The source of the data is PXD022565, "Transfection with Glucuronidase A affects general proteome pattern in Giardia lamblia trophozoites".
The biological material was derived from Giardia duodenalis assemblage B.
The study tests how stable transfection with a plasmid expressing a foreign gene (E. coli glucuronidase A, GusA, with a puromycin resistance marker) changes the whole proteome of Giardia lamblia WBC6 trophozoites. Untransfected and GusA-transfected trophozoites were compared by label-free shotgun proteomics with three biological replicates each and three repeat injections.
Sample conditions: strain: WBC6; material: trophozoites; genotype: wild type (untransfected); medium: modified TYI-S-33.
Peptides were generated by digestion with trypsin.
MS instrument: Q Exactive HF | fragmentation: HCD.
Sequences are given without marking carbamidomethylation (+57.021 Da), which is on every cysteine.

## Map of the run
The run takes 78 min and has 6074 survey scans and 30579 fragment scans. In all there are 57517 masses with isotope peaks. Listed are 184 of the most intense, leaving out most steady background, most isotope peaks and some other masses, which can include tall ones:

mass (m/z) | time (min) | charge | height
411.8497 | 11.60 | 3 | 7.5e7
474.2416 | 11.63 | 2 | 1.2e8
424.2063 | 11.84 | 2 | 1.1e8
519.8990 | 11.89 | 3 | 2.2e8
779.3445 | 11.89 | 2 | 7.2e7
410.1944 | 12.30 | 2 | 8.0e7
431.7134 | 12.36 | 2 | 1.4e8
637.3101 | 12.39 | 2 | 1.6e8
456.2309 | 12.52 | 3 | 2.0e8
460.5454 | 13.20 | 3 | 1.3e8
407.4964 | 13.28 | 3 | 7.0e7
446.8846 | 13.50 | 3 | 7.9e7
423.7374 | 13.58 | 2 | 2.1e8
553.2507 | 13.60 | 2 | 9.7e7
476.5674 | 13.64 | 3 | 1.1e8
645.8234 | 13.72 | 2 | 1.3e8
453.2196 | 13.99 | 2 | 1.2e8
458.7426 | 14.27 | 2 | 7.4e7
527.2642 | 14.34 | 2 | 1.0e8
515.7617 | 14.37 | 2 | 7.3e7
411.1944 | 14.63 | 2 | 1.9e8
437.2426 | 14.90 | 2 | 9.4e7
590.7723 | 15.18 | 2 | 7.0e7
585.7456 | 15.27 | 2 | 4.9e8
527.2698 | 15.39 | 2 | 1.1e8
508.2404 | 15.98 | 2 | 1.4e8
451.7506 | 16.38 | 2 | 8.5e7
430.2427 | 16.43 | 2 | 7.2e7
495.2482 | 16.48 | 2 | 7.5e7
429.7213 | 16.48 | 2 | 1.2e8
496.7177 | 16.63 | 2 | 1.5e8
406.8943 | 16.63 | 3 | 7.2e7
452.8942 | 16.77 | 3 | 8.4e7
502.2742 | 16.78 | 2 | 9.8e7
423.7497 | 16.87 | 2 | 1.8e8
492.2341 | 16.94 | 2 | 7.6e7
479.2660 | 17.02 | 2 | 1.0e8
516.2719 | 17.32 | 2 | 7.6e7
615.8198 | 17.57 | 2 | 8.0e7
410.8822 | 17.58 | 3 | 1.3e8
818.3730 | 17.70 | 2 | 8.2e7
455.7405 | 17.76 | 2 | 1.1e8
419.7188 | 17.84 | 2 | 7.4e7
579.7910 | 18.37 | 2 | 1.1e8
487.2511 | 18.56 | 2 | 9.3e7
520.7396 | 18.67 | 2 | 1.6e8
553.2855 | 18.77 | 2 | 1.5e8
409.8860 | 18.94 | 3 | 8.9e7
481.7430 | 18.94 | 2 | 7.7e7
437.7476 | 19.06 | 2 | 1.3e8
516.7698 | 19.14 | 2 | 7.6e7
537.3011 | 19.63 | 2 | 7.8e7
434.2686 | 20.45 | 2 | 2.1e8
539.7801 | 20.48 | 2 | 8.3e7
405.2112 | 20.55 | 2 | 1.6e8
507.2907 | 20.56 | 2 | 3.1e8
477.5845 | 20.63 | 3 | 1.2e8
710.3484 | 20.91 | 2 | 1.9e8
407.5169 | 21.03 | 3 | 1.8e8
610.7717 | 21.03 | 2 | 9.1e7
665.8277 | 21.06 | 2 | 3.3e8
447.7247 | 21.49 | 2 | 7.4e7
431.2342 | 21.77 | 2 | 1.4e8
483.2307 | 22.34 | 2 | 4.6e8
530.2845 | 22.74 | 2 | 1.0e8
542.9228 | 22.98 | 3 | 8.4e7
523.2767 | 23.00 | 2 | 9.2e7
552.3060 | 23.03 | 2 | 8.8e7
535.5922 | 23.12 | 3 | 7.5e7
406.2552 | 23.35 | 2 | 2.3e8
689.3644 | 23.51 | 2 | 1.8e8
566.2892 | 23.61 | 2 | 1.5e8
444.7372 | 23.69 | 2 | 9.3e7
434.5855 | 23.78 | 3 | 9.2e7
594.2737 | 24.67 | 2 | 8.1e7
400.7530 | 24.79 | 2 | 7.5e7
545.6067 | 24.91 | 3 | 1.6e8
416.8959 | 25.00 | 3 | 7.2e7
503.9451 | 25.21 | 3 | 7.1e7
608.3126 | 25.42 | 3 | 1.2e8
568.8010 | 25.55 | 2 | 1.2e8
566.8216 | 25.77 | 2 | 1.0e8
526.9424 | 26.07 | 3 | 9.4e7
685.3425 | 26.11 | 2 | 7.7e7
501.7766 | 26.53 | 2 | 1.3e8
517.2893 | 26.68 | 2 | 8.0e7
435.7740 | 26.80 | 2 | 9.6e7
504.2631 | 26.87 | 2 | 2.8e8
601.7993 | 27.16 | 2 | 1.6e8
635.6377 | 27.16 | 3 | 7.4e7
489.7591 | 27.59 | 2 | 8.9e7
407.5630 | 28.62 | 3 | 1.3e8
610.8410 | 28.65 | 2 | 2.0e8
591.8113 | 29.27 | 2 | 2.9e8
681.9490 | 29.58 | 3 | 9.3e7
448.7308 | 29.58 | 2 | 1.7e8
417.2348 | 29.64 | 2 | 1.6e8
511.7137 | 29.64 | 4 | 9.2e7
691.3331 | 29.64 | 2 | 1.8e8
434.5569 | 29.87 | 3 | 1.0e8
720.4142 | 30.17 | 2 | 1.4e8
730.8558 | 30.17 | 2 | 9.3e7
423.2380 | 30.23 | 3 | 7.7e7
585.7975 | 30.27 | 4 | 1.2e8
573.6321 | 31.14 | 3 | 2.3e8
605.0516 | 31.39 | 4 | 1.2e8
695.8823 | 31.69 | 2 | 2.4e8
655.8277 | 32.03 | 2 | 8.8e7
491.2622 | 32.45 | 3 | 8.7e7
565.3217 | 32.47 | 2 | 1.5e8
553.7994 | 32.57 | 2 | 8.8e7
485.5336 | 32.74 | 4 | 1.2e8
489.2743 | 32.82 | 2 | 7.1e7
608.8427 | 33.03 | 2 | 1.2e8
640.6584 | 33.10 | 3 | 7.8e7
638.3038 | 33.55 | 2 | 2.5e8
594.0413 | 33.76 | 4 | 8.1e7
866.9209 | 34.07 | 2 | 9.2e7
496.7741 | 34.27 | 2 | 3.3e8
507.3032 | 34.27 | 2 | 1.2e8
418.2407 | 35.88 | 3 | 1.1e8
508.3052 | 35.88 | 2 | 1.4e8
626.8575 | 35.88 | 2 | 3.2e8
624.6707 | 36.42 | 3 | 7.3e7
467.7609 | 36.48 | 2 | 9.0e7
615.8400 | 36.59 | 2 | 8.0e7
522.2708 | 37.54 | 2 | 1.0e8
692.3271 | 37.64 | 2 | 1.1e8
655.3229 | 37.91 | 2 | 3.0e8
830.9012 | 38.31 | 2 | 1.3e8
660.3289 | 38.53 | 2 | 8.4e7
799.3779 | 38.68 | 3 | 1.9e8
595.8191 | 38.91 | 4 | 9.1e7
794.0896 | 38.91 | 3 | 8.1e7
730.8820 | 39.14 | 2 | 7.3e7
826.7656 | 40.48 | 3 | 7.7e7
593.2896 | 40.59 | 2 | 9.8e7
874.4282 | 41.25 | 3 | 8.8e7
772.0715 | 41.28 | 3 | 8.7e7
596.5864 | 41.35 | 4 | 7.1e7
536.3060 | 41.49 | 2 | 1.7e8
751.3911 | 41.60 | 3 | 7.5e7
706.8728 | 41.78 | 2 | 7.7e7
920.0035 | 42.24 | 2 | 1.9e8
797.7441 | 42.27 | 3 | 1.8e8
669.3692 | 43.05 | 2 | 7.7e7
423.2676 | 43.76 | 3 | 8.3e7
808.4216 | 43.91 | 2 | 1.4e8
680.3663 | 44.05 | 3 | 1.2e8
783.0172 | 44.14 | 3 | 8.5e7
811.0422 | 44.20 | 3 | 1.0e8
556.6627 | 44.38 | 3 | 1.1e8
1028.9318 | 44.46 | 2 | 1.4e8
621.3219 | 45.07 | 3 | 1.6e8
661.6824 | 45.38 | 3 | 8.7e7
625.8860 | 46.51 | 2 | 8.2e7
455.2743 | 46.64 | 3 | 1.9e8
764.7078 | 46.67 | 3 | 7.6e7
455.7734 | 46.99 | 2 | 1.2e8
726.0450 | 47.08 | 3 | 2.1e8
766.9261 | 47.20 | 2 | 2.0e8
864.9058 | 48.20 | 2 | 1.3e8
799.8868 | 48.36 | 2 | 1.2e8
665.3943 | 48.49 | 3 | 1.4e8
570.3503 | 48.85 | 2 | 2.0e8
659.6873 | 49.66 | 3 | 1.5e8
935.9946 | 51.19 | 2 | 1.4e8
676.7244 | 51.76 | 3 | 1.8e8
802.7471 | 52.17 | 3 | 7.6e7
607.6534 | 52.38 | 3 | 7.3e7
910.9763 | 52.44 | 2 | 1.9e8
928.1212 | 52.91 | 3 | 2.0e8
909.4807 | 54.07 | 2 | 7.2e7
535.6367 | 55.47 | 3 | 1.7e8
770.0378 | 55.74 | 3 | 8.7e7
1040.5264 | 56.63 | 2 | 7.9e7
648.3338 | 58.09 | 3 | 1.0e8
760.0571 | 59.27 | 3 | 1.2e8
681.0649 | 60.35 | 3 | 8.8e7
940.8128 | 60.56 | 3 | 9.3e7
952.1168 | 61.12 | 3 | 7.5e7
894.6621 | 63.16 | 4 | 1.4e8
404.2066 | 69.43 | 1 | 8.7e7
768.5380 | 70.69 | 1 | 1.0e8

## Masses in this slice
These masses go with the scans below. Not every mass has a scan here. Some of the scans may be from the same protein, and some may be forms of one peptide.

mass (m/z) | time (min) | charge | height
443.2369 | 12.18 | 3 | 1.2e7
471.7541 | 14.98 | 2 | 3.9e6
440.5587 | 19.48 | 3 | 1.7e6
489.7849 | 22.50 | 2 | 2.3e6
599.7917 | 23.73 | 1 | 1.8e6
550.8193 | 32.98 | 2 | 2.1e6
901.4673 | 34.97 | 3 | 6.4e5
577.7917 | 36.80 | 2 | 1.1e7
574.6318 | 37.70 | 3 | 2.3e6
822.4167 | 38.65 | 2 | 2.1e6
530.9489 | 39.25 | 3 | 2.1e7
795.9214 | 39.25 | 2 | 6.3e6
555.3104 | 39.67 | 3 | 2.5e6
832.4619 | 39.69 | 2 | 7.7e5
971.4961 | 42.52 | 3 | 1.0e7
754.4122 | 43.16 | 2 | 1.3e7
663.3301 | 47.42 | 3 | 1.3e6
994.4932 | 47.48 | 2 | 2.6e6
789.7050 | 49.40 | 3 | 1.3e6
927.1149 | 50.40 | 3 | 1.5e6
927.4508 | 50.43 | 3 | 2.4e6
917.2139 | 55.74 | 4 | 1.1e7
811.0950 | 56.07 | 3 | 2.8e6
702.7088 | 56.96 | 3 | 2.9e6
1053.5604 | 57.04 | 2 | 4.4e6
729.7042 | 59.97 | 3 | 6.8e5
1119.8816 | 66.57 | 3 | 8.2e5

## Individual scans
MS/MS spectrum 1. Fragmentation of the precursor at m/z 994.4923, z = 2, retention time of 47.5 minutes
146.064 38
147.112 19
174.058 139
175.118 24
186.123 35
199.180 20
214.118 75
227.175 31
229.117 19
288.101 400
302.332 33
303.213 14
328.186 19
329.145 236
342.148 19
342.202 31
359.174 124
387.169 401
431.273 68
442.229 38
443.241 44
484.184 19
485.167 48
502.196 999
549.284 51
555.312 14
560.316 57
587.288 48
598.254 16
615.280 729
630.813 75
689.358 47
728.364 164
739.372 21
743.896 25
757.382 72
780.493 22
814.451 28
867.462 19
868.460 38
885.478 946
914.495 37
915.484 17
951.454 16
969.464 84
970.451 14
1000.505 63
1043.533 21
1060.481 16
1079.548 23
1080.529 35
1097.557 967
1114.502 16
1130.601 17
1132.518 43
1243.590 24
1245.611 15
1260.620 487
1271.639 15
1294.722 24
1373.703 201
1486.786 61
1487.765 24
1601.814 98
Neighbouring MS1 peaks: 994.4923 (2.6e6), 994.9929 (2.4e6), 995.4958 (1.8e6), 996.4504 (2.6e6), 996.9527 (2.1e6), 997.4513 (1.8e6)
Rank 1: [Acetyl]-MNVDLLYPDPVEEQRK
Estimated probability: 99%
Fragment assignments: 147.112 is y1 | 303.213 is y2 | 431.273 is y3 | 560.316 is y4 | 689.358 is y5 | 885.478 is y7 | 1000.505 is y8 | 1097.557 is y9 | 549.284 is y9++ | 1260.620 is y10 | 630.813 is y10++ | 1373.703 is y11 | 1486.786 is y12 | 743.896 is y12++ | 1601.814 is y13 | 174.058 is b1 | 288.101 is b2 | 387.169 is b3 | 502.196 is b4 | 615.280 is b5 | 728.364 is b6 | 867.462 is y7-H2O | 1079.548 is y9-H2O | 1080.529 is y9-NH3 | 1243.590 is y10-NH3 | 484.184 is b4-H2O | 485.167 is b4-NH3 | 598.254 is b5-NH3 | 146.064 is a1 | 359.174 is a3 | 587.288 is a5 | 186.123 is internal NV-CO | 199.180 is internal LL-CO | 214.118 is internal NV | 227.175 is internal LL | 229.117 is internal DL | 328.186 is internal VDL | 329.145 is internal NVD | 342.202 is internal DLL | 442.229 is internal NVDL | 739.372 is internal PVEEQR

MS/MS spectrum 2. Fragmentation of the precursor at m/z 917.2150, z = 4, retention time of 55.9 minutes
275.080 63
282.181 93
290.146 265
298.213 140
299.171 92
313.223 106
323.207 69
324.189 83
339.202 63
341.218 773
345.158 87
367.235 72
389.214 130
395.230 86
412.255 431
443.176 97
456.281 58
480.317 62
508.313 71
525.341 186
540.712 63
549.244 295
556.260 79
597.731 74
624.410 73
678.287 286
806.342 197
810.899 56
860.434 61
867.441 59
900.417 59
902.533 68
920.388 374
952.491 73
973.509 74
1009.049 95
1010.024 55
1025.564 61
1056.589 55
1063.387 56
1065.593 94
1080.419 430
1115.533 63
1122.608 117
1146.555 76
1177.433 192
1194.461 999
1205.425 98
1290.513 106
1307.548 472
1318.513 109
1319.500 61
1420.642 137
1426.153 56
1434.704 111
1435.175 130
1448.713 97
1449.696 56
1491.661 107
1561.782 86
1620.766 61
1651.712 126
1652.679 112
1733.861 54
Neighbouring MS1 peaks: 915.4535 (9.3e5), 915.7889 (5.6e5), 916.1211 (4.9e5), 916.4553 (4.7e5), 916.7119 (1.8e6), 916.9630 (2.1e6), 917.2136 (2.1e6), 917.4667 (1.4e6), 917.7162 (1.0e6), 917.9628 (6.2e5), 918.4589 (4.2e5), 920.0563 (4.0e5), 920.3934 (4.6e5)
Rank 1: no reliable match

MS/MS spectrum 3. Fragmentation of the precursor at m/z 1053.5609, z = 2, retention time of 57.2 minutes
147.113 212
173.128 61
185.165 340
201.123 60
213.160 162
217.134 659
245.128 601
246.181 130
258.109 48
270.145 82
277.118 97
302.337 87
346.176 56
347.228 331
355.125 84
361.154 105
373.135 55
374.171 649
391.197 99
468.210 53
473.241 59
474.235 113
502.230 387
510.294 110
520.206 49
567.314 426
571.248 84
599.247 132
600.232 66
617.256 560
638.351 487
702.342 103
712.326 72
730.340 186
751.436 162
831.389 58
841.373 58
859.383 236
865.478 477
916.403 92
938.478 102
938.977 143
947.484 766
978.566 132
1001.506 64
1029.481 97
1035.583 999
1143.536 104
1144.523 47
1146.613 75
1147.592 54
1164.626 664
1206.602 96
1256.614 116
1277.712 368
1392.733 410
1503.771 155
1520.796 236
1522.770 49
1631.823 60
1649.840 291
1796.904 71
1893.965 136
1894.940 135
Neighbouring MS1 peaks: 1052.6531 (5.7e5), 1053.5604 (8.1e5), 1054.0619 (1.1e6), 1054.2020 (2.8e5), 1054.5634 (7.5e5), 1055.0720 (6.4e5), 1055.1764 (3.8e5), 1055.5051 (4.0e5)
Rank 1: VIPFEQDLEGLNIAGYTVK
Estimated probability: 99%
Fragment assignments: 147.113 is y1 | 246.181 is y2 | 347.228 is y3 | 510.294 is y4 | 567.314 is y5 | 638.351 is y6 | 751.436 is y7 | 865.478 is y8 | 978.566 is y9 | 1035.583 is y10 | 1164.626 is y11 | 1277.712 is y12 | 1392.733 is y13 | 1520.796 is y14 | 1649.840 is y15 | 1796.904 is y16 | 1893.965 is y17 | 947.484 is y17++ | 213.160 is b2 | 1146.613 is y11-H2O | 1147.592 is y11-NH3 | 1503.771 is y14-NH3 | 1631.823 is y15-H2O | 938.478 is y17-H2O++ | 938.977 is y17-NH3++ | 1522.770 is b14-NH3 | 185.165 is a2 | 173.128 is internal TV-CO | 201.123 is internal TV | 217.134 is internal PF-CO | 245.128 is internal PF | 258.109 is internal EQ | 277.118 is internal FE | 355.125 is internal EQD-H2O | 373.135 is internal EQD | 374.171 is internal PFE | 502.230 is internal PFEQ | 520.206 is internal FEQD | 617.256 is internal PFEQD | 730.340 is internal PFEQDL

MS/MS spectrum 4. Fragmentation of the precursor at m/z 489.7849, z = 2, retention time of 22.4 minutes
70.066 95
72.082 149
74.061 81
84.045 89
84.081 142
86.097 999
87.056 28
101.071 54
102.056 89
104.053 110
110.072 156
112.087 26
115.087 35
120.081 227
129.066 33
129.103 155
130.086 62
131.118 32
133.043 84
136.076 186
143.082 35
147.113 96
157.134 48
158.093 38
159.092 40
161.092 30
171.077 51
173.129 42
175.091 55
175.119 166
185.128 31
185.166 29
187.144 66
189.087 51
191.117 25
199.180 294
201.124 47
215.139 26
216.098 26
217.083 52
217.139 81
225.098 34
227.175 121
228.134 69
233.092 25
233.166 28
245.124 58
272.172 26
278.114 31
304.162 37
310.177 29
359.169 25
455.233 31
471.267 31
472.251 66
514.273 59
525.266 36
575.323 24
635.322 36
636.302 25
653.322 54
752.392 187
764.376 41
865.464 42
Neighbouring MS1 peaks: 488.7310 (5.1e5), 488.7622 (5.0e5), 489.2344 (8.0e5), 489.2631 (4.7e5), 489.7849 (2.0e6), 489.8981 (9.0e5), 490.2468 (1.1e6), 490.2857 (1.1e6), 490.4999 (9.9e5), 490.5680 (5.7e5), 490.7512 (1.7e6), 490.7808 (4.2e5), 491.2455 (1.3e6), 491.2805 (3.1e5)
Rank 1: LLVQNTYK
Estimated probability: 99%
Fragment assignments: 147.113 is y1 | 310.177 is y2 | 525.266 is y4 | 653.322 is y5 | 752.392 is y6 | 865.464 is y7 | 227.175 is b2 | 129.103 is y1-H2O | 130.086 is y1-NH3 | 635.322 is y5-H2O | 636.302 is y5-NH3 | 199.180 is a2 | 216.098 is internal NT | 228.134 is internal VQ | 72.082 is V immonium | 74.061 is T immonium | 84.045 is Q-NH3 immonium | 84.081 is K-NH3 immonium | 86.097 is L/I immonium | 87.056 is N immonium | 101.071 is Q immonium | 136.076 is Y immonium

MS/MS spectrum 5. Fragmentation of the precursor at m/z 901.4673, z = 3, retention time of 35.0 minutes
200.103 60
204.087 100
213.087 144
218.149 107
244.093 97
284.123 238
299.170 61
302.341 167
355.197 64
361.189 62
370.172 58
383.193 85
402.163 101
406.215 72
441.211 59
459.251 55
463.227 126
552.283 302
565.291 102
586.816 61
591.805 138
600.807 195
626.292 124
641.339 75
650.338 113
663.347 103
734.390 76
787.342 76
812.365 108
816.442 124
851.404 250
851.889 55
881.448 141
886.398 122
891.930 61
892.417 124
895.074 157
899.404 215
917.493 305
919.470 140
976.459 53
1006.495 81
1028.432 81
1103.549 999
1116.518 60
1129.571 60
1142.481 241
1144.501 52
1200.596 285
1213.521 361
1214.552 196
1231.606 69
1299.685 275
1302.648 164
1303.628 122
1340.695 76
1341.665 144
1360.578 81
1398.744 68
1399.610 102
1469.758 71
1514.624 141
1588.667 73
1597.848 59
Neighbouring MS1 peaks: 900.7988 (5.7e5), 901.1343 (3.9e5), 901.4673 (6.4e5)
Rank 1: KLDTSASLTPDAVVAQPSGQASCVVAK picked at isotope +2
Estimated probability: 99%
Fragment assignments: 218.149 is y2 | 663.347 is y6 | 734.390 is y7 | 919.470 is y9 | 1006.495 is y10 | 1103.549 is y11 | 552.283 is y11++ | 1231.606 is y12 | 1302.648 is y13 | 816.442 is b8 | 917.493 is b9 | 459.251 is b9++ | 1129.571 is b11 | 565.291 is b11++ | 1200.596 is b12 | 600.807 is b12++ | 1299.685 is b13 | 650.338 is b13++ | 1398.744 is b14 | 1469.758 is b15 | 1597.848 is b16 | 591.805 is b12-H2O++ | 641.339 is b13-H2O++ | 200.103 is internal AQ | 213.087 is internal PD | 284.123 is internal PDA | 299.170 is internal VAQ | 370.172 is internal QPSG | 383.193 is internal PDAV | 441.211 is internal PSGQA

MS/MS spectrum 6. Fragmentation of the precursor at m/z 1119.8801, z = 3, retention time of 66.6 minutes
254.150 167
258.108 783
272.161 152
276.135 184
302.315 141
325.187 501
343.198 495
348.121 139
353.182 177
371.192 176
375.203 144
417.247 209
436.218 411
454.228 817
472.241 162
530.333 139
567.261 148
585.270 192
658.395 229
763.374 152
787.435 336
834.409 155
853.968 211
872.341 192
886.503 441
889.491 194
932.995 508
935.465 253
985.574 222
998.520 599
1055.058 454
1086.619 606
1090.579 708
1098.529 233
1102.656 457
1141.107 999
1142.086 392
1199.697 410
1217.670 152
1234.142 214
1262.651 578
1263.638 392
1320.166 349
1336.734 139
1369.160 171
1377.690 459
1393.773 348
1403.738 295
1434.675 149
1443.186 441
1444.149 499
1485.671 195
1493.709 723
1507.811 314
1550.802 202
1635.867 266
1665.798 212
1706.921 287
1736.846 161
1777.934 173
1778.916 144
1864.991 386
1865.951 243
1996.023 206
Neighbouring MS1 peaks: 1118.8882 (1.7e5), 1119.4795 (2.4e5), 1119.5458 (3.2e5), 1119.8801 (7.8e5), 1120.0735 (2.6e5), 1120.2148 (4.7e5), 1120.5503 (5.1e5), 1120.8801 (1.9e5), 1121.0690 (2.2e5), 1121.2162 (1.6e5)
Rank 1: EAGLTMDDGWTALMSAAQNGHLTVVEQLLER picked at isotope +1
Estimated probability: 99%
Fragment assignments: 417.247 is y3 | 530.333 is y4 | 658.395 is y5 | 787.435 is y6 | 886.503 is y7 | 985.574 is y8 | 1086.619 is y9 | 1199.697 is y10 | 1336.734 is y11 | 1393.773 is y12 | 1507.811 is y13 | 1635.867 is y14 | 1706.921 is y15 | 853.968 is y15++ | 1777.934 is y16 | 889.491 is y16++ | 1864.991 is y17 | 932.995 is y17++ | 1996.023 is y18 | 998.520 is y18++ | 1055.058 is y19++ | 1090.579 is y20++ | 1141.107 is y21++ | 1234.142 is y22++ | 1262.651 is y23++ | 1320.166 is y24++ | 1377.690 is y25++ | 1443.186 is y26++ | 1493.709 is y27++ | 258.108 is b3 | 371.192 is b4 | 472.241 is b5 | 1369.160 is y25-NH3++ | 1434.675 is y26-NH3++ | 353.182 is b4-H2O | 454.228 is b5-H2O | 585.270 is b6-H2O | 872.341 is b9-H2O | 343.198 is a4 | 254.150 is internal GLT-H2O | 272.161 is internal GLT | 348.121 is internal TMD

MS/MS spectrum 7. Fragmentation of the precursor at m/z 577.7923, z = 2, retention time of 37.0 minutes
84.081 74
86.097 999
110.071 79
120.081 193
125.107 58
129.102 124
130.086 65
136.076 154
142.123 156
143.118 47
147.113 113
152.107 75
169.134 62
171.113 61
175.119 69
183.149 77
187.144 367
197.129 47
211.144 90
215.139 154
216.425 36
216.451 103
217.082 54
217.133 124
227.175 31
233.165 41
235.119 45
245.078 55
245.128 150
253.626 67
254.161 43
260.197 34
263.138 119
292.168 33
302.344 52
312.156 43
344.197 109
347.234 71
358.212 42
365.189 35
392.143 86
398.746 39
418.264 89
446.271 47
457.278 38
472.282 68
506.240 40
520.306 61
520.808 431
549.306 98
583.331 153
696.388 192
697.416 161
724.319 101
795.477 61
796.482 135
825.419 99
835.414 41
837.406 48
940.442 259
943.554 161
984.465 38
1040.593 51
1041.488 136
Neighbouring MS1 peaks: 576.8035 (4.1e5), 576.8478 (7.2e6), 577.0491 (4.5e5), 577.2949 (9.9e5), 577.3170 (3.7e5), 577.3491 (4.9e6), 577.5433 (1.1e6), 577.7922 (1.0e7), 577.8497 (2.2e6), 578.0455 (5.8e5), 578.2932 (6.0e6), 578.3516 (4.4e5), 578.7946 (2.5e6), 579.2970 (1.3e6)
Rank 1: LTDEFMASIK
Estimated probability: 99%
Fragment assignments: 147.113 is y1 | 260.197 is y2 | 347.234 is y3 | 418.264 is y4 | 549.306 is y5 | 825.419 is y7 | 940.442 is y8 | 1041.488 is y9 | 215.139 is b2 | 129.102 is y1-H2O | 130.086 is y1-NH3 | 197.129 is b2-H2O | 312.156 is b3-H2O | 187.144 is a2 | 217.082 is internal TD | 245.078 is internal DE | 392.143 is internal DEF | 84.081 is K-NH3 immonium | 86.097 is L/I immonium | 120.081 is F immonium

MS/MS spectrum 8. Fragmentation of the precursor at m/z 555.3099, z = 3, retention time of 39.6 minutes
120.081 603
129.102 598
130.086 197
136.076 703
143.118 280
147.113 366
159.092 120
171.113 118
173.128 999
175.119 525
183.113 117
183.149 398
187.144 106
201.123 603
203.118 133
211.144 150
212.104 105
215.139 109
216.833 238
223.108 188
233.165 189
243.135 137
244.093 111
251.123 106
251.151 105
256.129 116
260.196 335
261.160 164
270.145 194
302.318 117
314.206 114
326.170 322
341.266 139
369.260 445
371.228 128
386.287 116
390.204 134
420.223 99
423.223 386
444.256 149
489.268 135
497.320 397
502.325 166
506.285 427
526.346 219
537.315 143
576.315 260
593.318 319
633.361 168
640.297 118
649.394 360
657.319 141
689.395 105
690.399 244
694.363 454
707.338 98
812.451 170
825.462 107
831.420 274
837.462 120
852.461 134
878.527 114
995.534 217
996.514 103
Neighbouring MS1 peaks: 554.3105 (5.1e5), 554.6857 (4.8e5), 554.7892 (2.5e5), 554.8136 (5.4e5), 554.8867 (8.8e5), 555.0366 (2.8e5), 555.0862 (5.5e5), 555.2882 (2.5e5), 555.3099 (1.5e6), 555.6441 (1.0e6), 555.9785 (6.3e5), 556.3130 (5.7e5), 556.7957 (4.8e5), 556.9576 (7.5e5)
Rank 1: RLVQGPNSYFLEIK
Estimated probability: 99%
Fragment assignments: 147.113 is y1 | 260.196 is y2 | 502.325 is y4 | 649.394 is y5 | 812.451 is y6 | 369.260 is b3 | 497.320 is b4 | 852.461 is b8 | 129.102 is y1-H2O | 130.086 is y1-NH3 | 371.228 is y3-H2O | 995.534 is y8-H2O | 996.514 is y8-NH3 | 537.315 is b5-NH3 | 694.363 is b12-NH3++ | 341.266 is a3 | 390.204 is internal FLE | 120.081 is F immonium | 136.076 is Y immonium

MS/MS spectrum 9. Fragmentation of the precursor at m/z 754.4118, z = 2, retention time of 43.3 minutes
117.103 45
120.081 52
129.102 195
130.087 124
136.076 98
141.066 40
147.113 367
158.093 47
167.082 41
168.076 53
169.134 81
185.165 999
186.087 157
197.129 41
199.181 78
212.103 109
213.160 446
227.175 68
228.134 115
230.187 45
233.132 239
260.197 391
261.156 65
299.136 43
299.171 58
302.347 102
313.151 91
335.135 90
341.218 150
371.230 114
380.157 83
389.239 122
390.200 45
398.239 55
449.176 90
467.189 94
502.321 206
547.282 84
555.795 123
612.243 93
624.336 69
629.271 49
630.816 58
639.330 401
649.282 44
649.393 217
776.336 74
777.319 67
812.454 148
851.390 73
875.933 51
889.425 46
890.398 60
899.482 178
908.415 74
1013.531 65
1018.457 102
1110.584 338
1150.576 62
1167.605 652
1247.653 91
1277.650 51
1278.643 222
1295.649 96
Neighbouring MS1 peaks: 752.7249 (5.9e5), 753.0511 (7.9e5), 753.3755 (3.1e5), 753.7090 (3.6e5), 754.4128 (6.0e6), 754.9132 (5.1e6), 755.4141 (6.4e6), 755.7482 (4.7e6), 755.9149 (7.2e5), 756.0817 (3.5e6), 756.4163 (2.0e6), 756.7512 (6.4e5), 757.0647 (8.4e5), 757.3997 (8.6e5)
Compared with scan 8, this peptide measures about 156.10 Da lighter. Shared peaks include that scan's y1, y2, y4, y5 and y6. Moved by the same mass: scan 8's b3 to 213.160 (b2 here), b4 to 341.218 (b3 here).
Rank 1: LVQGPNSYFLEIK
Estimated probability: 99%
Fragment assignments: 147.113 is y1 | 260.197 is y2 | 389.239 is y3 | 502.321 is y4 | 649.393 is y5 | 812.454 is y6 | 899.482 is y7 | 1013.531 is y8 | 1110.584 is y9 | 555.795 is y9++ | 1167.605 is y10 | 213.160 is b2 | 341.218 is b3 | 398.239 is b4 | 129.102 is y1-H2O | 130.087 is y1-NH3 | 371.230 is y3-H2O | 547.282 is y9-NH3++ | 1150.576 is y10-NH3 | 1277.650 is y11-H2O | 1278.643 is y11-NH3 | 639.330 is y11-H2O++ | 185.165 is a2 | 158.093 is internal QG-CO | 186.087 is internal QG | 212.103 is internal PN | 228.134 is internal VQ | 299.136 is internal PNS | 390.200 is internal FLE | 120.081 is F immonium | 136.076 is Y immonium

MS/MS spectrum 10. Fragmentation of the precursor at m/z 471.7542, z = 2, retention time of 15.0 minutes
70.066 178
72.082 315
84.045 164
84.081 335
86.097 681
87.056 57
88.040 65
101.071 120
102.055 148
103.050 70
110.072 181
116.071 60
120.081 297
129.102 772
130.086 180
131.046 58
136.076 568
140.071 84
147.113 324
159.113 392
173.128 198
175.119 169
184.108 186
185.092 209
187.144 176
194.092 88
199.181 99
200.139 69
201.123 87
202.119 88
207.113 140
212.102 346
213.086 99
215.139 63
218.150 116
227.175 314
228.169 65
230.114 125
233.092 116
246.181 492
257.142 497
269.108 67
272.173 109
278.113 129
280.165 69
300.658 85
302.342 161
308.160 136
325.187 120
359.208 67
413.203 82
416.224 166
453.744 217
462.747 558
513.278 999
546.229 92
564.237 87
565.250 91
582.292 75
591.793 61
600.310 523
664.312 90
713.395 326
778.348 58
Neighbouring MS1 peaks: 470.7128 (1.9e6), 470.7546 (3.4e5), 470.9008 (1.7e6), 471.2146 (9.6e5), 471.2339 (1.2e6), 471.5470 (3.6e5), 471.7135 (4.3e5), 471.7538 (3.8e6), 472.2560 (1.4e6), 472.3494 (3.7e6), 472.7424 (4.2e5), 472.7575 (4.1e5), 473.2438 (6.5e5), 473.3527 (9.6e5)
Rank 1: QTLSPGSPR
Estimated probability: 99%
Fragment assignments: 175.119 is y1 | 272.173 is y2 | 359.208 is y3 | 416.224 is y4 | 513.278 is y5 | 257.142 is y5++ | 600.310 is y6 | 300.658 is y6++ | 713.395 is y7 | 230.114 is b2 | 212.102 is b2-H2O | 213.086 is b2-NH3 | 325.187 is b3-H2O | 413.203 is b4-NH3 | 101.071 is a1 | 202.119 is a2 | 462.747 is prec-H2O++ | 173.128 is internal LS-CO | 185.092 is internal SP | 187.144 is internal TL-CO | 201.123 is internal LS | 215.139 is internal TL | 70.066 is P immonium | 84.045 is Q-NH3 immonium | 86.097 is L/I immonium

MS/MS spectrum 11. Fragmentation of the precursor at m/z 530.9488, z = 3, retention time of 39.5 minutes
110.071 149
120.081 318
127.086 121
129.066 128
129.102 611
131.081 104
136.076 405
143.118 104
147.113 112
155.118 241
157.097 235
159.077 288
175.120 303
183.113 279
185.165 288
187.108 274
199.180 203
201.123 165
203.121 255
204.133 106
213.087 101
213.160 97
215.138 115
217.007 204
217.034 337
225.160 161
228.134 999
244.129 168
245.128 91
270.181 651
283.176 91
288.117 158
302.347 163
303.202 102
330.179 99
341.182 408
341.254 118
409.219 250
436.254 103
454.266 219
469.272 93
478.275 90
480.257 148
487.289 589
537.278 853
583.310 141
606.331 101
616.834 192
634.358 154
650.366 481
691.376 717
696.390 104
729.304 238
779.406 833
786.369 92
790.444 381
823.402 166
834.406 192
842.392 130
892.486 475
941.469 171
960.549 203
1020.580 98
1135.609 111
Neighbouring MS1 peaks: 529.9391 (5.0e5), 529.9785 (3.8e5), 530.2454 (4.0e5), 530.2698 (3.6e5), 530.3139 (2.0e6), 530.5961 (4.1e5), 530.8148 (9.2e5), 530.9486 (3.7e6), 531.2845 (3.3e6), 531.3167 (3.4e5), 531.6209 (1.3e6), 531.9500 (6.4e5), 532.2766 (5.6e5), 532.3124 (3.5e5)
Rank 1: GAVMPDKIEIGAFSR
Estimated probability: 99%
Fragment assignments: 175.120 is y1 | 409.219 is y3 | 480.257 is y4 | 537.278 is y5 | 650.366 is y6 | 779.406 is y7 | 892.486 is y8 | 1020.580 is y9 | 1135.609 is y10 | 616.834 is y11++ | 129.066 is b2 | 228.134 is b3 | 941.469 is b9 | 245.128 is y2-NH3 | 341.182 is internal PDK | 454.266 is internal PDKI | 583.310 is internal PDKIE | 696.390 is internal PDKIEI | 120.081 is F immonium

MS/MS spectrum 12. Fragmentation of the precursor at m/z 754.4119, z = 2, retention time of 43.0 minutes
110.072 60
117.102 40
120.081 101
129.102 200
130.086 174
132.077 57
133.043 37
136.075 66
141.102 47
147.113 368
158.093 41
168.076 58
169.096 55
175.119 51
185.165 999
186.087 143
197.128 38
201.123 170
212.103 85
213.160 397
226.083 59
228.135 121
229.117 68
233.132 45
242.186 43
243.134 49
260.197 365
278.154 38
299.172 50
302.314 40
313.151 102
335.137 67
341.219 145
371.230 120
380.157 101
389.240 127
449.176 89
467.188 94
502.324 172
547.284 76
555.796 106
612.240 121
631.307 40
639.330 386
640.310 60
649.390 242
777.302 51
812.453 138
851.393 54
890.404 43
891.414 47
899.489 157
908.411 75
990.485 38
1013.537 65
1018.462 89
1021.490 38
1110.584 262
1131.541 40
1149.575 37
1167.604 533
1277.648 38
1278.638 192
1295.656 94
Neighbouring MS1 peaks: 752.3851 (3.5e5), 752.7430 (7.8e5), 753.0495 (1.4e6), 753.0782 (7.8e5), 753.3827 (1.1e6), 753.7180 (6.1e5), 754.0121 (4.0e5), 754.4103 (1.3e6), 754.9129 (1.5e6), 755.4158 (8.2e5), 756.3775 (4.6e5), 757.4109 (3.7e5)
Same precursor as scan 9 and at about the same time. Shared peaks include that scan's y4, y5, y6, y7, y8, y9, y9++ and y10.
Rank 1: LVQGPNSYFLEIK
Estimated probability: 99%
Fragment assignments: 147.113 is y1 | 260.197 is y2 | 389.240 is y3 | 502.324 is y4 | 649.390 is y5 | 812.453 is y6 | 899.489 is y7 | 1013.537 is y8 | 1110.584 is y9 | 555.796 is y9++ | 1167.604 is y10 | 1295.656 is y11 | 213.160 is b2 | 341.219 is b3 | 129.102 is y1-H2O | 130.086 is y1-NH3 | 242.186 is y2-H2O | 371.230 is y3-H2O | 547.284 is y9-NH3++ | 1277.648 is y11-H2O | 1278.638 is y11-NH3 | 639.330 is y11-H2O++ | 185.165 is a2 | 158.093 is internal QG-CO | 186.087 is internal QG | 212.103 is internal PN | 228.135 is internal VQ | 243.134 is internal LE | 120.081 is F immonium | 136.075 is Y immonium

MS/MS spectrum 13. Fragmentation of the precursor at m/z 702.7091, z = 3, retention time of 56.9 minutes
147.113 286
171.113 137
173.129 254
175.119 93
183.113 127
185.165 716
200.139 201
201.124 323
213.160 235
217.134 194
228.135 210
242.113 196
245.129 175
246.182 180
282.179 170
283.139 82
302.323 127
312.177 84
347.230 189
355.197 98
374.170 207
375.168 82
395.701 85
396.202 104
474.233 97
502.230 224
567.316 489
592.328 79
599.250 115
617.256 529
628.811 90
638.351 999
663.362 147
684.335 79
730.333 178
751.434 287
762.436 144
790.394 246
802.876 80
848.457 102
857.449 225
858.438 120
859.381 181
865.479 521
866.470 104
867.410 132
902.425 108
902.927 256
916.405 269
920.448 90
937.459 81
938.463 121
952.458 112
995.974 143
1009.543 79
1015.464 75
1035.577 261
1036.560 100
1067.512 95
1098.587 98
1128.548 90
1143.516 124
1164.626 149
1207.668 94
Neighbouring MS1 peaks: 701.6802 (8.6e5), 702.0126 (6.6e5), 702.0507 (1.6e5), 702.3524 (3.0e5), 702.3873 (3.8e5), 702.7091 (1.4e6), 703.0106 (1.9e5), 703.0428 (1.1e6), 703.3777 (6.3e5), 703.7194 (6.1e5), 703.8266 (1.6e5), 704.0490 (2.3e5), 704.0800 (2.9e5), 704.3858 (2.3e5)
The same neutral mass as scan 3, in a different charge state and at about the same time. Recurring here: that scan's y2, y3, y5, y6, y7, y8, y10 and y11.
Rank 1: VIPFEQDLEGLNIAGYTVK
Estimated probability: 99%
Fragment assignments: 147.113 is y1 | 246.182 is y2 | 347.230 is y3 | 567.316 is y5 | 638.351 is y6 | 751.434 is y7 | 865.479 is y8 | 1035.577 is y10 | 1164.626 is y11 | 213.160 is b2 | 1128.548 is b10 | 848.457 is y8-NH3 | 185.165 is a2 | 374.170 is internal PFE | 502.230 is internal PFEQ | 617.256 is internal PFEQD

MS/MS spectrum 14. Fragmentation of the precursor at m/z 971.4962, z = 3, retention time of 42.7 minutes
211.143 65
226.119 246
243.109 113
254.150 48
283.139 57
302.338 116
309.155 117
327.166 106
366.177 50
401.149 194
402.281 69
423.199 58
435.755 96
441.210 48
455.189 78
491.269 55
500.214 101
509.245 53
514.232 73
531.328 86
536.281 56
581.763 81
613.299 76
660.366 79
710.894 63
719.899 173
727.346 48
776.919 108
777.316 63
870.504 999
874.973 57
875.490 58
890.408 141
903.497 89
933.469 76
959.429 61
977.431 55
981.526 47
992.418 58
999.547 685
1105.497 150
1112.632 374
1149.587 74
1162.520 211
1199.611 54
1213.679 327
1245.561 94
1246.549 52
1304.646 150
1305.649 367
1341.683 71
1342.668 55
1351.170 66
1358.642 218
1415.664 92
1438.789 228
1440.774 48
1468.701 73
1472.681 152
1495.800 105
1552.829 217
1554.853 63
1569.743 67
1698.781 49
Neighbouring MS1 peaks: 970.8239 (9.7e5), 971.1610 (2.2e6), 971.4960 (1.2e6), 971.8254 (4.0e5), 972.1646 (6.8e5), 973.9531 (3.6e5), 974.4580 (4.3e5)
Rank 1: IPGMDVGGYSQGPVGGPQTIEPIEEVKR picked at isotope +2
Estimated probability: 90%
Close rivals: PIGMDVGGYSQGPVGGPQTIEPIEEVKR picked at isotope +2 (prob. 10%)
Two adjacent residues could be the other way round.
Fragment assignments, assuming the first: 402.281 is y3 | 531.328 is y4 | 660.366 is y5 | 870.504 is y7 | 435.755 is y7++ | 999.547 is y8 | 1112.632 is y9 | 1213.679 is y10 | 1438.789 is y12 | 719.899 is y12++ | 1495.800 is y13 | 1552.829 is y14 | 776.919 is y14++ | 874.973 is y16++ | 903.497 is y17++ | 1149.587 is y22++ | 211.143 is b2 | 514.232 is b5 | 613.299 is b6 | 727.346 is b8 | 890.408 is b9 | 977.431 is b10 | 1105.497 is b11 | 1162.520 is b12 | 1358.642 is b14 | 1415.664 is b15 | 1472.681 is b16 | 1569.743 is b17 | 491.269 is y8-H2O++ | 710.894 is y12-H2O++ | 959.429 is b10-H2O | 226.119 is internal PQ | 254.150 is internal GPV | 283.139 is internal QGP | 309.155 is internal PQT-H2O | 327.166 is internal PQT | 401.149 is internal PGMD | 500.214 is internal PGMDV | 536.281 is internal PVGGPQ

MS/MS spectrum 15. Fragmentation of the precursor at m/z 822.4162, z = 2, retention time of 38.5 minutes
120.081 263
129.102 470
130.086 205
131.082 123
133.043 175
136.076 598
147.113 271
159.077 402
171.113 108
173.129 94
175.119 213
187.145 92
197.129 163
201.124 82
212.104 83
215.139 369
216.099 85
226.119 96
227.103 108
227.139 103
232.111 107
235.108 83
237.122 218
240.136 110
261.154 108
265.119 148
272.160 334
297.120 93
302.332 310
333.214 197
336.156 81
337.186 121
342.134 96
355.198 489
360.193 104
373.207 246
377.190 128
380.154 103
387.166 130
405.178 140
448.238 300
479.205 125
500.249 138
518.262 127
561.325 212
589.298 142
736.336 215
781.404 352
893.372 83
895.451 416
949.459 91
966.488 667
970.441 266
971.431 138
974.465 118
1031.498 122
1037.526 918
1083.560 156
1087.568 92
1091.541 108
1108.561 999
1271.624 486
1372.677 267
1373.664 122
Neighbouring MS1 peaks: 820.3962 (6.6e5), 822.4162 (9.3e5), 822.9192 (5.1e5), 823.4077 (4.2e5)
Rank 1: SALTYAAANGYIDSVK
Estimated probability: 99%
Fragment assignments: 147.113 is y1 | 333.214 is y3 | 448.238 is y4 | 561.325 is y5 | 781.404 is y7 | 895.451 is y8 | 966.488 is y9 | 1037.526 is y10 | 1108.561 is y11 | 1271.624 is y12 | 1372.677 is y13 | 159.077 is b2 | 272.160 is b3 | 373.207 is b4 | 129.102 is y1-H2O | 130.086 is y1-NH3 | 949.459 is y9-NH3 | 1091.541 is y11-NH3 | 355.198 is b4-H2O | 518.262 is b5-H2O | 589.298 is b6-H2O | 131.082 is a2 | 187.145 is internal LT-CO | 197.129 is internal LT-H2O | 215.139 is internal LT | 235.108 is internal YA | 237.122 is internal TY-CO | 265.119 is internal TY | 336.156 is internal TYA | 136.076 is Y immonium

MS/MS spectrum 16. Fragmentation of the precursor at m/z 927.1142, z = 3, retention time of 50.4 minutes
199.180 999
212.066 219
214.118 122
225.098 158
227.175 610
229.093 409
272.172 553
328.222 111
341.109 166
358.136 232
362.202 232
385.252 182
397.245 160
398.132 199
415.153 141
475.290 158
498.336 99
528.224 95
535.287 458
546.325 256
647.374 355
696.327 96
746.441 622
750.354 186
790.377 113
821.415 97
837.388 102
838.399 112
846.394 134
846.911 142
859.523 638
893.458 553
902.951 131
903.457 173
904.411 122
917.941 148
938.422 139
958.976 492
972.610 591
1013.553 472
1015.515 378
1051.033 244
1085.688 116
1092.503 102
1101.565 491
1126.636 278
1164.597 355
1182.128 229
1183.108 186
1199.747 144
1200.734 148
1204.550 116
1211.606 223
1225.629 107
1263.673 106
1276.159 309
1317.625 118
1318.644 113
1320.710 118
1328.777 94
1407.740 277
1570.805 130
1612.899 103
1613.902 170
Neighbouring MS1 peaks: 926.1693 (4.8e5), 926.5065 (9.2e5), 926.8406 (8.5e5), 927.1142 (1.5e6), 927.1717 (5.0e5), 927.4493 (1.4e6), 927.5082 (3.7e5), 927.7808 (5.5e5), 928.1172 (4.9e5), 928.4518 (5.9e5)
Rank 1: NNEGYTALMGSAYSGHLGCVQALIPR
Estimated probability: 99%
Fragment assignments: 272.172 is y2 | 385.252 is y3 | 498.336 is y4 | 1013.553 is y9 | 1126.636 is y10 | 1320.710 is y12 | 1407.740 is y13 | 1570.805 is y14 | 821.415 is y15++ | 893.458 is y17++ | 958.976 is y18++ | 1015.515 is y19++ | 1051.033 is y20++ | 1101.565 is y21++ | 1183.108 is y22++ | 1211.606 is y23++ | 229.093 is b2 | 358.136 is b3 | 415.153 is b4 | 212.066 is b2-NH3 | 341.109 is b3-NH3 | 398.132 is b4-NH3

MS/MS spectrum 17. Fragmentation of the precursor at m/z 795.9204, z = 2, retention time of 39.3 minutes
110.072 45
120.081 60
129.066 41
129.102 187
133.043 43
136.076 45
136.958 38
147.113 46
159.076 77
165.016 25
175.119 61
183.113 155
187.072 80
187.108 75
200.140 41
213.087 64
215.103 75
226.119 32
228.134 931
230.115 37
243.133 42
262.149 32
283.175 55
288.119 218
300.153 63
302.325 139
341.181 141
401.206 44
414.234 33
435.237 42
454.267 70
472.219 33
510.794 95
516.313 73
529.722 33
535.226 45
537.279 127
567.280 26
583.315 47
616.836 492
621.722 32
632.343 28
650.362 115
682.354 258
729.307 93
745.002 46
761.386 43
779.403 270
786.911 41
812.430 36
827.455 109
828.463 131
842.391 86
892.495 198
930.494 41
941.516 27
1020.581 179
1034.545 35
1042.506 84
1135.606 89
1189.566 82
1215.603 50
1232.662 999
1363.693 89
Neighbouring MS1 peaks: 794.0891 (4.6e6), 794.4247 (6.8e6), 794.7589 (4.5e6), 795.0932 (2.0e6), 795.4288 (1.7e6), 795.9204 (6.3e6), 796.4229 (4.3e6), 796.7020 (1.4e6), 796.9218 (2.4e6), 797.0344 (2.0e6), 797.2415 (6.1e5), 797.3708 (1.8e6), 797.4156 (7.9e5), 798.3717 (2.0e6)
Same neutral mass as scan 11, in a different charge state and at about the same time. Shared peaks include scan 11's y1, y5, y6, y7, y8, y9, y10 and y11++.
Rank 1: GAVMPDKIEIGAFSR
Estimated probability: 99%
Fragment assignments: 175.119 is y1 | 262.149 is y2 | 537.279 is y5 | 650.362 is y6 | 779.403 is y7 | 892.495 is y8 | 1020.581 is y9 | 510.794 is y9++ | 1135.606 is y10 | 1232.662 is y11 | 616.836 is y11++ | 1363.693 is y12 | 682.354 is y12++ | 129.066 is b2 | 228.134 is b3 | 812.430 is b8 | 632.343 is y6-H2O | 761.386 is y7-H2O | 200.140 is a3 | 786.911 is prec-H2O++ | 213.087 is internal PD | 243.133 is internal IE | 300.153 is internal EIG | 341.181 is internal PDK | 454.267 is internal PDKI | 472.219 is internal MPDK | 120.081 is F immonium

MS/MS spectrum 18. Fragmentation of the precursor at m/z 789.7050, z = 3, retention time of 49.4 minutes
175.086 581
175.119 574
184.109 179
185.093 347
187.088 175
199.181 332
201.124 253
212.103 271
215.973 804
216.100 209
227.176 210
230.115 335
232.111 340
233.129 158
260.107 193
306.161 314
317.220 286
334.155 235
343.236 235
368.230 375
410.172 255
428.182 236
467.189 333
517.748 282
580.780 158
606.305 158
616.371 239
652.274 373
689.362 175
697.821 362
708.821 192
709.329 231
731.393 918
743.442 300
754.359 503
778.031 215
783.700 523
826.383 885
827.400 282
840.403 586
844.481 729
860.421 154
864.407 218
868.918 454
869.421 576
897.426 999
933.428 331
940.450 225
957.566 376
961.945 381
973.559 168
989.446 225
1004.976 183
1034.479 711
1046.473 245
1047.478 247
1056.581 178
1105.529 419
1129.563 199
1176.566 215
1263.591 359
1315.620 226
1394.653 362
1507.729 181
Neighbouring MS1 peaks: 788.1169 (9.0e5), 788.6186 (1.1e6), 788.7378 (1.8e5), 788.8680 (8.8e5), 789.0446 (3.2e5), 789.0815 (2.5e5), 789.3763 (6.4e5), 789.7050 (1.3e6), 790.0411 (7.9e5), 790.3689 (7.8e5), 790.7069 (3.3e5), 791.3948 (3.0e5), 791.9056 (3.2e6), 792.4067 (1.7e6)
Rank 1: QTNTGWTALMSAAHAGYASICR
Estimated probability: 99%
Fragment assignments: 175.119 is y1 | 606.305 is y5 | 826.383 is y7 | 897.426 is y8 | 1034.479 is y9 | 517.748 is y9++ | 1105.529 is y10 | 1176.566 is y11 | 1263.591 is y12 | 1394.653 is y13 | 697.821 is y13++ | 1507.729 is y14 | 754.359 is y14++ | 840.403 is y16++ | 933.428 is y17++ | 961.945 is y18++ | 230.115 is b2 | 212.103 is b2-H2O | 428.182 is b4-NH3 | 1315.620 is b13-H2O | 783.700 is prec-H2O+++ | 201.124 is internal SI | 216.100 is internal TN

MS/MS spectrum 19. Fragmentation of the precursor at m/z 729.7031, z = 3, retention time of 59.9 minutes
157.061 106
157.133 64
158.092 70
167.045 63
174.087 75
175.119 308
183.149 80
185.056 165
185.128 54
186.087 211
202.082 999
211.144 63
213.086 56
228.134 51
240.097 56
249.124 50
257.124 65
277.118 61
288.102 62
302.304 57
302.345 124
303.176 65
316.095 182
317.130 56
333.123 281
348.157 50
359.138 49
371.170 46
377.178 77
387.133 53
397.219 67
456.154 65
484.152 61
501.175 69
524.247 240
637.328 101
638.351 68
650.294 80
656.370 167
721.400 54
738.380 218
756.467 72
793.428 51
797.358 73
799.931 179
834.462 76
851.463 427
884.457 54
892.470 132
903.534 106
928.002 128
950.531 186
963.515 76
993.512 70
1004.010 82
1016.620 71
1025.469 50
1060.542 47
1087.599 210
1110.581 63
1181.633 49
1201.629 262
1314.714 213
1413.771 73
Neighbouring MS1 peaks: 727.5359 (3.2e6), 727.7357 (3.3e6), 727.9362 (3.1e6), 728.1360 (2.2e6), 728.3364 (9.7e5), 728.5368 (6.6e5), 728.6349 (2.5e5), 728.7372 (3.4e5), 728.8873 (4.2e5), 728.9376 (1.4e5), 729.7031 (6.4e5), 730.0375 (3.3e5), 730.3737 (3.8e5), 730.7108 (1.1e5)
Rank 1: SNMANAGQVLNHVLTIFSDR
Estimated probability: 99%
Fragment assignments: 175.119 is y1 | 377.178 is y3 | 524.247 is y4 | 637.328 is y5 | 738.380 is y6 | 851.463 is y7 | 950.531 is y8 | 1087.599 is y9 | 1201.629 is y10 | 1314.714 is y11 | 1413.771 is y12 | 799.931 is y14++ | 892.470 is y16++ | 928.002 is y17++ | 993.512 is y18++ | 202.082 is b2 | 333.123 is b3 | 158.092 is y1-NH3 | 185.056 is b2-NH3 | 316.095 is b3-NH3 | 387.133 is b4-NH3 | 501.175 is b5-NH3 | 174.087 is a2 | 186.087 is internal AN | 228.134 is internal QV | 257.124 is internal ANA | 317.130 is internal NMA | 371.170 is internal NAGQ

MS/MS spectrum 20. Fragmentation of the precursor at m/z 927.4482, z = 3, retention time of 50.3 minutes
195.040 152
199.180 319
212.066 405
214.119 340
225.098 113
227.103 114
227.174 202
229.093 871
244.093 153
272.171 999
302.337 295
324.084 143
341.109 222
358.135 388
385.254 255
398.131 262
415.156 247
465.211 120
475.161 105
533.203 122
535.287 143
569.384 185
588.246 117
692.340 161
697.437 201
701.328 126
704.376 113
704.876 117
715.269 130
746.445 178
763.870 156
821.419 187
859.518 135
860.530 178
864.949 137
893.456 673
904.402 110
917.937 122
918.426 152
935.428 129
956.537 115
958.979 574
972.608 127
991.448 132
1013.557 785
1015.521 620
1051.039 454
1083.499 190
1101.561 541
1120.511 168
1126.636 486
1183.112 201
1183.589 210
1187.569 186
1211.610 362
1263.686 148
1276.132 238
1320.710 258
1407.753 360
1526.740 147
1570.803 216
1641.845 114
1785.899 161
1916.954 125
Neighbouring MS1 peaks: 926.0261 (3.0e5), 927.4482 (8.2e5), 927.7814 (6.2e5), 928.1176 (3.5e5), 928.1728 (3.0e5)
Rank 1: NNEGYTALMGSAYSGHLGCVQALIPR picked at isotope +1
Estimated probability: 99%
Fragment assignments: 272.171 is y2 | 385.254 is y3 | 569.384 is y5 | 697.437 is y6 | 956.537 is y8 | 1013.557 is y9 | 1126.636 is y10 | 1263.686 is y11 | 1320.710 is y12 | 1407.753 is y13 | 704.376 is y13++ | 1570.803 is y14 | 1641.845 is y15 | 821.419 is y15++ | 864.949 is y16++ | 1785.899 is y17 | 893.456 is y17++ | 1916.954 is y18 | 958.979 is y18++ | 1015.521 is y19++ | 1051.039 is y20++ | 1101.561 is y21++ | 1183.112 is y22++ | 1211.610 is y23++ | 1276.132 is y24++ | 229.093 is b2 | 358.135 is b3 | 415.156 is b4 | 212.066 is b2-NH3 | 341.109 is b3-NH3 | 398.131 is b4-NH3 | 199.180 is internal LI-CO | 227.174 is internal LI | 244.093 is internal NE | 704.876 is y13++ iso1

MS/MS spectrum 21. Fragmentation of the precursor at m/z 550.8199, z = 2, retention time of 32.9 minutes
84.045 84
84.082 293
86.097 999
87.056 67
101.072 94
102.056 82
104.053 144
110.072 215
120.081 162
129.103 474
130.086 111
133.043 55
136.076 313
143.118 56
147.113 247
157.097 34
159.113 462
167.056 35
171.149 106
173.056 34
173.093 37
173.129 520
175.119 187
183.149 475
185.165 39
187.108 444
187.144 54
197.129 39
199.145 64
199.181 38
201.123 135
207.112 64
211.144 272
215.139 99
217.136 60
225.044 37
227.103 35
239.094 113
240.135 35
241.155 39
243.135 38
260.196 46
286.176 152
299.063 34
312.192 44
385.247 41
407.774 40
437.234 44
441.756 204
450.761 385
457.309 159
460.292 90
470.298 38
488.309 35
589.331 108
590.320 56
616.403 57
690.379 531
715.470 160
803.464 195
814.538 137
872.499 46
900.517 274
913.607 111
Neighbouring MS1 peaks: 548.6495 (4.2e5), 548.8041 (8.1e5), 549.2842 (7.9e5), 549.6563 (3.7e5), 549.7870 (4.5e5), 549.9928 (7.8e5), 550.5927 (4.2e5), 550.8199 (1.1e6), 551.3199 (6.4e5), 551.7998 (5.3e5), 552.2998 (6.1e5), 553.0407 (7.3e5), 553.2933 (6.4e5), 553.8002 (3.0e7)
Rank 1: SLPLTESVVR
Estimated probability: 99%
Fragment assignments: 175.119 is y1 | 460.292 is y4 | 589.331 is y5 | 690.379 is y6 | 803.464 is y7 | 900.517 is y8 | 450.761 is y8++ | 201.123 is b2 | 441.756 is y8-H2O++ | 173.129 is a2 | 312.192 is internal PLT | 84.045 is E-H2O immonium | 86.097 is L/I immonium | 102.056 is E immonium
Probable co-eluting peptide: SVVVVKDILK [z=2] - 147.113 is y1 | 187.108 is b2 | 260.196 is y2 | 286.176 is b3 | 385.247 is b4 | 488.309 is y4 | 616.403 is y5 | 715.470 is y6 | 814.538 is y7 | 913.607 is y8

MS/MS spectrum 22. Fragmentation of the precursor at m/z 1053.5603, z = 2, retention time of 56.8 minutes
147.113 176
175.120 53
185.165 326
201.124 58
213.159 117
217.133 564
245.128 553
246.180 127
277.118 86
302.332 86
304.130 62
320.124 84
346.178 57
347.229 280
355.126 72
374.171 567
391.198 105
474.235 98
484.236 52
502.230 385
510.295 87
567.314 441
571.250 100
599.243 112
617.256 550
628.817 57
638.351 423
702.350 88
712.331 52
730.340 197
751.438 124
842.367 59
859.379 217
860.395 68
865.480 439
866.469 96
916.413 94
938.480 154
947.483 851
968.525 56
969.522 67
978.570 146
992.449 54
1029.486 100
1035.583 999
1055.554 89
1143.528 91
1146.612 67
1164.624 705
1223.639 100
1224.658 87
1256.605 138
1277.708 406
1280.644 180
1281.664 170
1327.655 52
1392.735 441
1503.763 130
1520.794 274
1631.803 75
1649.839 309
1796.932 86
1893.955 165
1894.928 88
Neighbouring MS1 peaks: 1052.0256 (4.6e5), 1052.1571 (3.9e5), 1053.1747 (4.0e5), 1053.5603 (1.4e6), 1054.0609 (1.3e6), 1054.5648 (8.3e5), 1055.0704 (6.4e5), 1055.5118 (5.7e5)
Same neutral mass as scan 13, at another charge and at about the same time. Shared peaks include that scan's y2, y3, y5, y6, y7, y8, y10 and y11.
Rank 1: VIPFEQDLEGLNIAGYTVK
Estimated probability: 99%
Fragment assignments: 147.113 is y1 | 246.180 is y2 | 347.229 is y3 | 510.295 is y4 | 567.314 is y5 | 638.351 is y6 | 751.438 is y7 | 865.480 is y8 | 978.570 is y9 | 1035.583 is y10 | 1164.624 is y11 | 1277.708 is y12 | 1392.735 is y13 | 1520.794 is y14 | 1649.839 is y15 | 1893.955 is y17 | 947.483 is y17++ | 213.159 is b2 | 1146.612 is y11-H2O | 1503.763 is y14-NH3 | 938.480 is y17-H2O++ | 1223.639 is b11-H2O | 185.165 is a2 | 201.124 is internal TV | 217.133 is internal PF-CO | 245.128 is internal PF | 277.118 is internal FE | 374.171 is internal PFE | 502.230 is internal PFEQ | 617.256 is internal PFEQD | 730.340 is internal PFEQDL

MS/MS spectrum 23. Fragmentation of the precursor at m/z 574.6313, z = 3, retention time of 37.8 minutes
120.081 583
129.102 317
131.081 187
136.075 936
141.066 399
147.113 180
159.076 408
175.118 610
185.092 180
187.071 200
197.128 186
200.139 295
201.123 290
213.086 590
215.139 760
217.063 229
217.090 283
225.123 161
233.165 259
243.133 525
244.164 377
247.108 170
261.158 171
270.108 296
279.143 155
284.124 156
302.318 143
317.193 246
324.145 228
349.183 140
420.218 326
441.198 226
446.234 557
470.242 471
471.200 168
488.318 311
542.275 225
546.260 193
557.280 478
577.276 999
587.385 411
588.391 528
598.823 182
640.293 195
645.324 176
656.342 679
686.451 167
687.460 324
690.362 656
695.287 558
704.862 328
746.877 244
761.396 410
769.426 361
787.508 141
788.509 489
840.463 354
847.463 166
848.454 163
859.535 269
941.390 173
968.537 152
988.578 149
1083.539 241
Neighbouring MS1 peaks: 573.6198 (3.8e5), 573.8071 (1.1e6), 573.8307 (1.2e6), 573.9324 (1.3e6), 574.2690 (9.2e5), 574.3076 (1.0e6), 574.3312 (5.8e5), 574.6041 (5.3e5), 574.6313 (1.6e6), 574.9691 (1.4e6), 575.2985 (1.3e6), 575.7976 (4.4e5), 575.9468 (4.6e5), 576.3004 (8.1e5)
Rank 1: ELAPDIDQAIVHASSR
Estimated probability: 99%
Fragment assignments: 175.118 is y1 | 349.183 is y3 | 420.218 is y4 | 557.280 is y5 | 279.143 is y5++ | 656.342 is y6 | 769.426 is y7 | 840.463 is y8 | 968.537 is y9 | 1083.539 is y10 | 542.275 is y10++ | 598.823 is y11++ | 704.862 is y13++ | 470.242 is y13+++ | 243.133 is b2 | 225.123 is b2-H2O | 215.139 is a2 | 284.124 is internal APD | 441.198 is internal PDID | 640.293 is internal PDIDQA
Probable co-eluting peptide: HWQGGEYTALMEAAR [z=3] - 317.193 is y3 | 324.145 is b2 | 446.234 is y4 | 577.276 is y5 | 690.362 is y6 | 695.287 is b6 | 761.396 is y7

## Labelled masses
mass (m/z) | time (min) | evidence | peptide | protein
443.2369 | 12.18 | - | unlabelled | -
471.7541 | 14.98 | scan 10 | QTLSPGSPR | -
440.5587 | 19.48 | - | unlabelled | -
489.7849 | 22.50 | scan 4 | LLVQNTYK | Protein 21.1 (A0A132NSD1)
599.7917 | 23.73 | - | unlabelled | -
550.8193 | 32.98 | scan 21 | SLPLTESVVR | -
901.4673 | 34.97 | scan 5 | KLDTSASLTPDAVVAQPSGQASCVVAK picked at isotope +2 | -
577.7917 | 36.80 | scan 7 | LTDEFMASIK | -
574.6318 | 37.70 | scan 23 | ELAPDIDQAIVHASSR | Protein 21.1 (A0A132NSD1)
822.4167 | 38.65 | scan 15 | SALTYAAANGYIDSVK | Protein 21.1 (A0A132NSD1)
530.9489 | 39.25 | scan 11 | GAVMPDKIEIGAFSR | -
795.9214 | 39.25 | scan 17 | GAVMPDKIEIGAFSR | -
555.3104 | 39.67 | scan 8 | RLVQGPNSYFLEIK | SSU ribosomal protein S27E (A0A132NWW1)
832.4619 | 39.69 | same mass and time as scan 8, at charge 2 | RLVQGPNSYFLEIK | SSU ribosomal protein S27E (A0A132NWW1)
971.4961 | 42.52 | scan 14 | IPGMDVGGYSQGPVGGPQTIEPIEEVKR picked at isotope +2 | -
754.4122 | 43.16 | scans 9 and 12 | LVQGPNSYFLEIK | SSU ribosomal protein S27E (A0A132NWW1)
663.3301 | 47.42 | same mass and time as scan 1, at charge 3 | [Acetyl]-MNVDLLYPDPVEEQRK | SSU ribosomal protein S27E (A0A132NWW1)
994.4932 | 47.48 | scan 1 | [Acetyl]-MNVDLLYPDPVEEQRK | SSU ribosomal protein S27E (A0A132NWW1)
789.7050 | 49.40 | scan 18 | QTNTGWTALMSAAHAGYASICR | Protein 21.1 (A0A132NSD1)
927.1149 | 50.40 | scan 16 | NNEGYTALMGSAYSGHLGCVQALIPR | Protein 21.1 (A0A132NSD1)
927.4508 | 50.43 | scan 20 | NNEGYTALMGSAYSGHLGCVQALIPR picked at isotope +1 | Protein 21.1 (A0A132NSD1)
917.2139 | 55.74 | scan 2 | unlabelled | -
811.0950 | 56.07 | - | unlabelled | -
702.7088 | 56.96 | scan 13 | VIPFEQDLEGLNIAGYTVK | -
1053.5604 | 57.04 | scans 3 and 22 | VIPFEQDLEGLNIAGYTVK | -
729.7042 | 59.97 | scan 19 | SNMANAGQVLNHVLTIFSDR | -
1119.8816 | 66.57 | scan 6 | EAGLTMDDGWTALMSAAQNGHLTVVEQLLER picked at isotope +1 | Protein 21.1 (A0A132NSD1)

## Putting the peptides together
- Scans 1, 8, 9 and 12: 3 peptides of SSU ribosomal protein S27E (QR46_1452, A0A132NWW1). These scans cover residues 111-126 and 131-144 of its 197 residues.
- Scans 4, 6, 15, 16, 18, 20 and 23: 6 peptides of Protein 21.1 (QR46_3056, A0A132NSD1). These scans cover residues 134-173, 603-659 and 664-685 of its 721 residues.